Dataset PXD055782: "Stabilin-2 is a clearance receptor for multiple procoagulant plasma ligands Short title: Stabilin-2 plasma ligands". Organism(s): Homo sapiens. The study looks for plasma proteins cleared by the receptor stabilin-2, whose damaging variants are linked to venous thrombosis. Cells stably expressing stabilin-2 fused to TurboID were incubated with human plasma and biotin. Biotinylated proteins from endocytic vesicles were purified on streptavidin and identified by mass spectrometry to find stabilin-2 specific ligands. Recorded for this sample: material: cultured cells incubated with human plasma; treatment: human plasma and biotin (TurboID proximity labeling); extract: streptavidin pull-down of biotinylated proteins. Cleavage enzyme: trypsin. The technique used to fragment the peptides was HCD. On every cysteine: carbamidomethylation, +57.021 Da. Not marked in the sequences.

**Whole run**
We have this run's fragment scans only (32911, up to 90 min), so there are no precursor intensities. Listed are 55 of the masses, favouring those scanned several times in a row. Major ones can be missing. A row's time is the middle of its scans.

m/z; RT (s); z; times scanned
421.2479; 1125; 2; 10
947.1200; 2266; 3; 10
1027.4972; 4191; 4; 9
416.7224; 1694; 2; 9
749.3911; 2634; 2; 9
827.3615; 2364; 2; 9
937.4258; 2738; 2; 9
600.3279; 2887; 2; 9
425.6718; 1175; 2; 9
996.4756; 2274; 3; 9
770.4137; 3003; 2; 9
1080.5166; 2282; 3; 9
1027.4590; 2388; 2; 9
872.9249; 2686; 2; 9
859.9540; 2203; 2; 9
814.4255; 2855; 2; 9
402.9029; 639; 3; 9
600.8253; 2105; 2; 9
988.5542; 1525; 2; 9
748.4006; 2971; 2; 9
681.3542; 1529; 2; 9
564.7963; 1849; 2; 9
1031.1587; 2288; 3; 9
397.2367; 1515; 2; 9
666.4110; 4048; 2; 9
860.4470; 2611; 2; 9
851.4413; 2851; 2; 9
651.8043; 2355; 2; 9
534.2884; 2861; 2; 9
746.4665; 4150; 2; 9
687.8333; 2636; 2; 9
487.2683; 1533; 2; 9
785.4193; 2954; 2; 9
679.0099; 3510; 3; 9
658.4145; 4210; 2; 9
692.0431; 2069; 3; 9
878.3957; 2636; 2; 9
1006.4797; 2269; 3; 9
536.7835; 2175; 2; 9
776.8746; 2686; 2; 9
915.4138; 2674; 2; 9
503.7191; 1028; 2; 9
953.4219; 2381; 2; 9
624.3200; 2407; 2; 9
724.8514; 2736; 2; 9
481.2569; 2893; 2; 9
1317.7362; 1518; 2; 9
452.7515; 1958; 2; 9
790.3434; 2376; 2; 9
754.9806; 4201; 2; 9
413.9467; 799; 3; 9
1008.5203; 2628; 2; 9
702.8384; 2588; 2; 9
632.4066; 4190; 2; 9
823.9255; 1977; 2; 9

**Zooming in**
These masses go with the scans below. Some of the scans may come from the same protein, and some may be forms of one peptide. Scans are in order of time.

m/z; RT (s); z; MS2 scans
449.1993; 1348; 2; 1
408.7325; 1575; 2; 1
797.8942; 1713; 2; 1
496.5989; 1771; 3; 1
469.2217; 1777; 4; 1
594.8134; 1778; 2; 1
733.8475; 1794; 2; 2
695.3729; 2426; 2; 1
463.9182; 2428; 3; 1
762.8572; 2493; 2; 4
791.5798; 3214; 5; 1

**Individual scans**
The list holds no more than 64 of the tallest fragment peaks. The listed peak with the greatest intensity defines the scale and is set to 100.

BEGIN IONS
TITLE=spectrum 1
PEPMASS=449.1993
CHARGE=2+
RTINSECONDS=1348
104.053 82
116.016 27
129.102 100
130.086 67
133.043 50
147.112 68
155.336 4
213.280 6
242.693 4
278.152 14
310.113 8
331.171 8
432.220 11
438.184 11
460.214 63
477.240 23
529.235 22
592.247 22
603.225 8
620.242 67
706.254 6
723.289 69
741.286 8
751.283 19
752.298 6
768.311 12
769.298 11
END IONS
Ion assignments: 147.11 [y(1)] | 278.15 [y(2)] | 438.18 [y(3)] | 741.29 [y(6)] | 331.17 [b(3)] | 460.21 [b(4)] | 620.24 [b(5)] | 751.28 [b(6)] | 129.10 [y(1)-H2O] | 130.09 [y(1)-NH3] | 432.22 [a(4)] | 592.25 [a(5)] | 723.29 [a(6)] | 104.05 [immonium M] | 133.04 [immonium C(cam)]
Likeliest peptide: RSSECMK 0.99
Source protein: Neutral alpha-glucosidase AB (GANAB, Q14697)

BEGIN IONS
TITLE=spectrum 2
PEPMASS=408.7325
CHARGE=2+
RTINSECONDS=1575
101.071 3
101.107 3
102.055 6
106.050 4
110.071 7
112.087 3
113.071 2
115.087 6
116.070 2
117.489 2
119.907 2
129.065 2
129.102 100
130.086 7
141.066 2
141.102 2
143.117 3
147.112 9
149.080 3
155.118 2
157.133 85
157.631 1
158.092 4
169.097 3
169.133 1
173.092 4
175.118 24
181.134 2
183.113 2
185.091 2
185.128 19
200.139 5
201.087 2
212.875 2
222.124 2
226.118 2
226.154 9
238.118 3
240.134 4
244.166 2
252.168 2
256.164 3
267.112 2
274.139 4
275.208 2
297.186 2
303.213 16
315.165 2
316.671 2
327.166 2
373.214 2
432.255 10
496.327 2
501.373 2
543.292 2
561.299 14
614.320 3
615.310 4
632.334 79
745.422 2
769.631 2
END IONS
Ion assignments: 175.12 [y(1)] | 303.21 [y(2)] | 432.26 [y(3)] | 561.30 [y(4)] | 632.33 [y(5)] | 316.67 [y(5) 2+] | 745.42 [y(6)] | 373.21 [y(6) 2+] | 185.13 [b(2)] | 256.16 [b(3)] | 158.09 [y(1)-NH3] | 543.29 [y(4)-H2O] | 614.32 [y(5)-H2O] | 615.31 [y(5)-NH3] | 157.13 [a(2)] | 173.09 [internal AE-CO] | 201.09 [internal AE] | 101.11 [immonium K] | 102.06 [immonium E] | 112.09 [immonium R-NH3]
Likeliest peptide: AIAEEKR 0.99
Source protein: Transport and Golgi organization protein 1 homolog (MIA3, Q5JRA6)

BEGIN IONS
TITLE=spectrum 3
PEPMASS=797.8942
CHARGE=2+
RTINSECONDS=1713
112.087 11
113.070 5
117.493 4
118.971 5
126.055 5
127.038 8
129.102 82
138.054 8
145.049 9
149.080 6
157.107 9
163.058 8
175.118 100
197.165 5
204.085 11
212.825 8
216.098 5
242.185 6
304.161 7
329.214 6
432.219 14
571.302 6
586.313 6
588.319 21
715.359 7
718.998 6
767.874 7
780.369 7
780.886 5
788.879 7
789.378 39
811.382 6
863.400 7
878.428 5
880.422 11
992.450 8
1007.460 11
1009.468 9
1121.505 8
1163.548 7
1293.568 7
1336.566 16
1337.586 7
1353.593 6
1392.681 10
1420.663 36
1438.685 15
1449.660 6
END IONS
Ion assignments: 175.12 [y(1)] | 304.16 [y(2)] | 432.22 [y(3)] | 588.32 [y(4)] | 880.42 [y(6)] | 1009.47 [y(7)] | 1353.59 [y(10)] | 242.19 [b(2)] | 329.21 [b(3)] | 586.31 [b(5)] | 715.36 [b(6)] | 878.43 [b(7)] | 1007.46 [b(8)] | 1163.55 [b(9)] | 1420.66 [b(11)] | 157.11 [y(1)-H2O] | 863.40 [y(6)-NH3] | 992.45 [y(7)-NH3] | 1336.57 [y(10)-NH3] | 1449.66 [y(11)-NH3] | 788.88 [p-H2O 2+] | 789.38 [p-NH3 2+] | 216.10 [internal SQ] | 112.09 [immonium R-NH3]
Likeliest peptide: KLSQEEYERQER 0.99
Source protein: Transport and Golgi organization protein 1 homolog (MIA3, Q5JRA6)

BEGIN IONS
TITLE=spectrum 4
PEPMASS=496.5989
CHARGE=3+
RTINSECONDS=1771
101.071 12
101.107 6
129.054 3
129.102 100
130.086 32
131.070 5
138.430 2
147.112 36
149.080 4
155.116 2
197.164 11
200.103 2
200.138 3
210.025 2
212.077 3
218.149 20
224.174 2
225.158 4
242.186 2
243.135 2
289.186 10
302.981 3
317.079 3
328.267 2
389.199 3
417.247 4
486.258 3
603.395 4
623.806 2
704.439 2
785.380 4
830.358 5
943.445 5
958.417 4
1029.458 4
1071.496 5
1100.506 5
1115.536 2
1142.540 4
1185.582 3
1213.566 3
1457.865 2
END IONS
Ion assignments: 147.11 [y(1)] | 218.15 [y(2)] | 289.19 [y(3)] | 417.25 [y(4)] | 623.81 [y(11) 2+] | 242.19 [b(2)] | 486.26 [b(4)] | 129.10 [y(1)-H2O] | 130.09 [y(1)-NH3] | 200.14 [y(2)-H2O] | 224.17 [b(2)-H2O] | 225.16 [b(2)-NH3] | 101.11 [a(1)] | 101.07 [immonium Q]
Likeliest peptide: KLEDDRNSLQAAK 0.99
Source protein: Transport and Golgi organization protein 1 homolog (MIA3, Q5JRA6)

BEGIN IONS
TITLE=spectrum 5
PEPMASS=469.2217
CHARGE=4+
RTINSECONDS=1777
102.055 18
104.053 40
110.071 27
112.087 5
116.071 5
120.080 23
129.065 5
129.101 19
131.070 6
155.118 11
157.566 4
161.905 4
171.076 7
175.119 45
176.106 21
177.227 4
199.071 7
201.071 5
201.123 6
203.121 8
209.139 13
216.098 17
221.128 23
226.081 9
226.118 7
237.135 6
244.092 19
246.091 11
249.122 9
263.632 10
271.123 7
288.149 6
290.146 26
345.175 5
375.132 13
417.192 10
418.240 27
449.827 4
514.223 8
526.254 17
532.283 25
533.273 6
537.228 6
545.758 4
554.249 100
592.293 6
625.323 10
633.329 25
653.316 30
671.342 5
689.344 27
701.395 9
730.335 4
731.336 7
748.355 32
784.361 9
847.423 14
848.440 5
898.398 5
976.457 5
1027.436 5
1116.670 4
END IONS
Ion assignments: 175.12 [y(1)] | 290.15 [y(2)] | 418.24 [y(3)] | 532.28 [y(4)] | 633.33 [y(5)] | 748.36 [y(6)] | 847.42 [y(7)] | 976.46 [y(8)] | 545.76 [y(9) 2+] | 288.15 [b(2)] | 417.19 [b(3)] | 554.25 [b(4)] | 653.32 [b(5)] | 784.36 [b(6)] | 898.40 [b(7)] | 1027.44 [b(8)] | 514.22 [b(8) 2+] | 731.34 [y(6)-NH3] | 271.12 [b(2)-NH3] | 537.23 [b(4)-NH3] | 526.25 [a(4)] | 625.32 [a(5)] | 209.14 [internal HV-CO] | 216.10 [internal TN] | 226.08 [internal NE-H2O] | 237.14 [internal HV] | 244.09 [internal NE] | 246.09 [internal MN] | 375.13 [internal MNE] | 102.06 [immonium E] | 104.05 [immonium M] | 110.07 [immonium H] | 112.09 [immonium R-NH3]
Likeliest peptide: MREHVMNEVDTNKDR 0.99
Source protein: Nucleobindin-2 (NUCB2, P80303)

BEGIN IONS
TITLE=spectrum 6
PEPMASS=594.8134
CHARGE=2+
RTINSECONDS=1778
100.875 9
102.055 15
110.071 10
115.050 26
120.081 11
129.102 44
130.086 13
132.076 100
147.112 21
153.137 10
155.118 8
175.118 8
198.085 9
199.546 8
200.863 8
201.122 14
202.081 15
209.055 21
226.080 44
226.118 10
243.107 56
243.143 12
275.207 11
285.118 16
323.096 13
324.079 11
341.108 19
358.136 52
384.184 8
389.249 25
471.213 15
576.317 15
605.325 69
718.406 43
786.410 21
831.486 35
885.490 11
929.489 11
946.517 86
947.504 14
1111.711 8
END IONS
Ion assignments: 147.11 [y(1)] | 275.21 [y(2)] | 389.25 [y(3)] | 605.33 [y(5)] | 718.41 [y(6)] | 831.49 [y(7)] | 946.52 [y(8)] | 243.11 [b(2)] | 358.14 [b(3)] | 471.21 [b(4)] | 129.10 [y(1)-H2O] | 130.09 [y(1)-NH3] | 929.49 [y(8)-NH3] | 226.08 [b(2)-NH3] | 341.11 [b(3)-NH3] | 201.12 [internal IS] | 243.14 [internal NK] | 102.06 [immonium E]
Likeliest peptide: NQDLISENKK 0.99
Source protein: Transport and Golgi organization protein 1 homolog (MIA3, Q5JRA6)

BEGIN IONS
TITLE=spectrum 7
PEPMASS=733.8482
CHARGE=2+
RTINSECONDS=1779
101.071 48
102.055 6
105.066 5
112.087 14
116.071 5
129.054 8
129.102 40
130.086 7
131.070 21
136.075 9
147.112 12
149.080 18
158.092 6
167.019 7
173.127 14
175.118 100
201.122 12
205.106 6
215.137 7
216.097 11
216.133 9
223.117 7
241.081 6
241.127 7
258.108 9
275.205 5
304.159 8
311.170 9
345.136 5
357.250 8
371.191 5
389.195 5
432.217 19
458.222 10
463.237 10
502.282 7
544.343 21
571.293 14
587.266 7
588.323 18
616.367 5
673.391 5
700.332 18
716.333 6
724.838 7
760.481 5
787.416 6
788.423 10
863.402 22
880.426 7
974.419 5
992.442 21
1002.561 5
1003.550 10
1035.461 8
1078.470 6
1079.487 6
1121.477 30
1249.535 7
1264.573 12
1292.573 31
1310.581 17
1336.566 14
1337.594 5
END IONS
Against scan 3, this peptide measures about 128.09 Da lighter. Shared peaks include scan 3's y(1), y(2), y(3), y(4) and y(6). Moved by the same mass: that scan's b(3) to 201.12 (b(2) here), b(5) to 458.22 (b(4) here), b(6) to 587.27 (b(5) here), b(9) to 1035.46 (b(8) here), b(11) to 1292.57 (b(10) here).
Ion assignments: 175.12 [y(1)] | 304.16 [y(2)] | 432.22 [y(3)] | 588.32 [y(4)] | 880.43 [y(6)] | 201.12 [b(2)] | 458.22 [b(4)] | 587.27 [b(5)] | 1035.46 [b(8)] | 1292.57 [b(10)] | 158.09 [y(1)-NH3] | 571.29 [y(4)-NH3] | 700.33 [y(5)-NH3] | 863.40 [y(6)-NH3] | 992.44 [y(7)-NH3] | 1121.48 [y(8)-NH3] | 1249.54 [y(9)-NH3] | 1336.57 [y(10)-NH3] | 311.17 [b(3)-H2O] | 173.13 [a(2)] | 1264.57 [a(10)] | 724.84 [p-H2O 2+] | 216.10 [internal SQ] | 258.11 [internal QE] | 101.07 [immonium Q] | 102.06 [immonium E] | 112.09 [immonium R-NH3] | 136.08 [immonium Y]
Likeliest peptide: LSQEEYERQER 0.99
Source protein: Transport and Golgi organization protein 1 homolog (MIA3, Q5JRA6)

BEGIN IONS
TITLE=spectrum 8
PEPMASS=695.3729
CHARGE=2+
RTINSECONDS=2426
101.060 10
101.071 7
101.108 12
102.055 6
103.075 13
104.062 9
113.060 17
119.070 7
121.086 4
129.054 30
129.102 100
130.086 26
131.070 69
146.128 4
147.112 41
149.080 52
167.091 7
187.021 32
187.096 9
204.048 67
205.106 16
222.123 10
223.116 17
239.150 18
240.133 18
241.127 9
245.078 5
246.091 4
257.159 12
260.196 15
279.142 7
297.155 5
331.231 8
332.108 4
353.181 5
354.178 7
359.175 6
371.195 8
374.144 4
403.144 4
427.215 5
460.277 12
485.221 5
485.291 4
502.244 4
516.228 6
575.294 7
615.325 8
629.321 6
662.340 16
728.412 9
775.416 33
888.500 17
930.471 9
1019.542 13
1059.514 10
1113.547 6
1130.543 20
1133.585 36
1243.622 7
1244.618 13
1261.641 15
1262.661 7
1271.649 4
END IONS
Ion assignments: 147.11 [y(1)] | 260.20 [y(2)] | 331.23 [y(3)] | 460.28 [y(4)] | 575.29 [y(5)] | 662.34 [y(6)] | 775.42 [y(7)] | 888.50 [y(8)] | 1019.54 [y(9)] | 1133.59 [y(10)] | 1261.64 [y(11)] | 257.16 [b(2)] | 502.24 [b(4)] | 615.33 [b(5)] | 728.41 [b(6)] | 930.47 [b(8)] | 1059.51 [b(9)] | 1130.54 [b(10)] | 1243.62 [b(11)] | 129.10 [y(1)-H2O] | 130.09 [y(1)-NH3] | 1244.62 [y(11)-NH3] | 239.15 [b(2)-H2O] | 240.13 [b(2)-NH3] | 354.18 [b(3)-NH3] | 485.22 [b(4)-NH3] | 101.11 [a(1)] | 245.08 [internal DE] | 246.09 [internal NM] | 332.11 [internal SDE] | 359.18 [internal NMI] | 403.14 [internal SDEA] | 101.07 [immonium Q] | 102.06 [immonium E]
Likeliest peptide: KQNMILSDEAIK 0.99
Source protein: Transport and Golgi organization protein 1 homolog (MIA3, Q5JRA6)

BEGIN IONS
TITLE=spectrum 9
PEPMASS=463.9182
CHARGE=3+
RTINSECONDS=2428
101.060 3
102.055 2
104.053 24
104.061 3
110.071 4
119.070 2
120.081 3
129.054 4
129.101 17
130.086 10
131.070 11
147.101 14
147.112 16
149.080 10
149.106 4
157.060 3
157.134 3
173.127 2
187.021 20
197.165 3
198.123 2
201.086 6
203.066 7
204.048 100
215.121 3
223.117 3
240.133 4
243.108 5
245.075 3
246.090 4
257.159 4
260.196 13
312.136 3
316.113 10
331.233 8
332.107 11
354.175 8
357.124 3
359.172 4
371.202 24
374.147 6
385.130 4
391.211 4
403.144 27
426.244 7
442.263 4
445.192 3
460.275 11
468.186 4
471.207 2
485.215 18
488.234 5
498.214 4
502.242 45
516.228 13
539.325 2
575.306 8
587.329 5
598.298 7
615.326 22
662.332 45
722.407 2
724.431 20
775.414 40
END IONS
Same neutral mass as scan 8, at another charge and at about the same time. Recurring here: scan 8's b(5), y(1), y(2), y(3), y(4), y(5), y(6) and y(7).
Ion assignments: 147.11 [y(1)] | 260.20 [y(2)] | 331.23 [y(3)] | 460.28 [y(4)] | 575.31 [y(5)] | 662.33 [y(6)] | 775.41 [y(7)] | 257.16 [b(2)] | 371.20 [b(3)] | 502.24 [b(4)] | 615.33 [b(5)] | 129.10 [y(1)-H2O] | 130.09 [y(1)-NH3] | 442.26 [y(4)-H2O] | 240.13 [b(2)-NH3] | 120.08 [b(2)-H2O 2+] | 354.18 [b(3)-NH3] | 485.22 [b(4)-NH3] | 243.11 [b(4)-NH3 2+] | 598.30 [b(5)-NH3] | 587.33 [a(5)] | 201.09 [internal EA] | 203.07 [internal SD] | 245.08 [internal DE] | 246.09 [internal NM] | 316.11 [internal DEA] | 332.11 [internal SDE] | 359.17 [internal NMI] | 374.15 [internal QNM] | 403.14 [internal SDEA] | 445.19 [internal LSDE] | 102.06 [immonium E] | 104.05 [immonium M]
Likeliest peptide: KQNMILSDEAIK 0.99
Source protein: Transport and Golgi organization protein 1 homolog (MIA3, Q5JRA6)

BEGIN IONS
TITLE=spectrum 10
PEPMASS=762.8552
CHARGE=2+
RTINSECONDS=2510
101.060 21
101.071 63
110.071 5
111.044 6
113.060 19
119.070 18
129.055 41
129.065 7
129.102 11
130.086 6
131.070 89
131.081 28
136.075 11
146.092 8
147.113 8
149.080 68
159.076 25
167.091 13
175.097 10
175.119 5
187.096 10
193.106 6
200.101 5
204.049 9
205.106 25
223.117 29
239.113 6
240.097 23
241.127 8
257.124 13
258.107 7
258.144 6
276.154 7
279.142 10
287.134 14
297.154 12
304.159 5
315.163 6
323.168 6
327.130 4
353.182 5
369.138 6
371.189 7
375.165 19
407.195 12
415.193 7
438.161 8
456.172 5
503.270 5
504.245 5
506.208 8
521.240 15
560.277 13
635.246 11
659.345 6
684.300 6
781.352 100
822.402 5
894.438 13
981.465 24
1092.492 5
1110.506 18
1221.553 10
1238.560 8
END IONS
Ion assignments: 147.11 [y(1)] | 276.15 [y(2)] | 407.20 [y(3)] | 521.24 [y(4)] | 684.30 [y(5)] | 781.35 [y(6)] | 894.44 [y(7)] | 981.47 [y(8)] | 1110.51 [y(9)] | 1238.56 [y(10)] | 159.08 [b(2)] | 287.13 [b(3)] | 415.19 [b(4)] | 129.10 [y(1)-H2O] | 130.09 [y(1)-NH3] | 258.14 [y(2)-H2O] | 1092.49 [y(9)-H2O] | 1221.55 [y(10)-NH3] | 131.08 [a(2)] | 375.17 [internal PYN] | 506.21 [internal PYNM] | 635.25 [internal PYNME] | 101.07 [immonium Q] | 136.08 [immonium Y]
Likeliest peptide: SAQQESLPYNMEK 0.99
Source protein: Transport and Golgi organization protein 1 homolog (MIA3, Q5JRA6)

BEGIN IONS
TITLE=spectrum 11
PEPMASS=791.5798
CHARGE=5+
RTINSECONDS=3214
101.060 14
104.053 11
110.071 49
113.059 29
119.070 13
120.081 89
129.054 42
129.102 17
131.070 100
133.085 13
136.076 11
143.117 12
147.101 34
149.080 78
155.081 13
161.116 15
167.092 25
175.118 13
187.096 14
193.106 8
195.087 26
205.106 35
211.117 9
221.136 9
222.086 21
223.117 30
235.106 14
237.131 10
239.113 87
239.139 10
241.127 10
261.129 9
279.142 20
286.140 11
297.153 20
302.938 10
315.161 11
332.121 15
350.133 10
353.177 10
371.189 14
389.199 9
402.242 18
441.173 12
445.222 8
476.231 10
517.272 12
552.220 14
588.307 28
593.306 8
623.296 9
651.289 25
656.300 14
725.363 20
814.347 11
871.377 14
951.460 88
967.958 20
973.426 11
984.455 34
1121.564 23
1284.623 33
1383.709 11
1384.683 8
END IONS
Ion assignments: 175.12 [y(1)] | 402.24 [y(3)] | 517.27 [y(4)] | 588.31 [y(5)] | 725.36 [y(6)] | 951.46 [y(8)] | 476.23 [y(8) 2+] | 1121.56 [y(10)] | 1284.62 [y(11)] | 1383.71 [y(12)] | 967.96 [y(17) 2+] | 239.11 [b(2)] | 441.17 [b(4)] | 656.30 [b(6)] | 973.43 [b(9)] | 286.14 [y(5)-NH3 2+] | 211.12 [a(2)] | 155.08 [internal GP] | 235.11 [internal FS] | 237.13 [internal HV] | 332.12 [internal DFS-H2O] | 350.13 [internal DFS] | 552.22 [internal PGMEH] | 651.29 [internal PGMEHV] | 104.05 [immonium M] | 110.07 [immonium H] | 120.08 [immonium F] | 136.08 [immonium Y]
Likeliest peptide: THSDSKPYGPMSVGLDFSLPGMEHVYGIPEHADNLR 0.90
Source protein: Neutral alpha-glucosidase AB (GANAB, Q14697)

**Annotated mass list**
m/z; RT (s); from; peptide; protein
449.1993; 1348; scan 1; RSSECMK; GANAB
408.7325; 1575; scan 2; AIAEEKR; MIA3
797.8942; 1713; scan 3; KLSQEEYERQER; MIA3
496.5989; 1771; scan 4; KLEDDRNSLQAAK; MIA3
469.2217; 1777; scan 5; MREHVMNEVDTNKDR; NUCB2
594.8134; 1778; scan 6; NQDLISENKK; MIA3
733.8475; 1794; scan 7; LSQEEYERQER; MIA3
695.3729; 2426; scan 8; KQNMILSDEAIK; MIA3
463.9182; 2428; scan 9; KQNMILSDEAIK; MIA3
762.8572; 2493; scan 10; SAQQESLPYNMEK; MIA3
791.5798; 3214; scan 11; THSDSKPYGPMSVGLDFSLPGMEHVYGIPEHADNLR; GANAB

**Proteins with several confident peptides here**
- Scans 1 and 11: 2 peptides of Neutral alpha-glucosidase AB (GANAB, Q14697). These scans cover residues 232-267 and 818-824 of its 944 residues.
- Scans 2, 3, 4, 6, 7, 8, 9 and 10: 7 peptides of Transport and Golgi organization protein 1 homolog (MIA3, Q5JRA6). These scans cover residues 961-973, 1253-1264, 1300-1309, 1494-1506, 1537-1548 and 1611-1617 of its 1907 residues.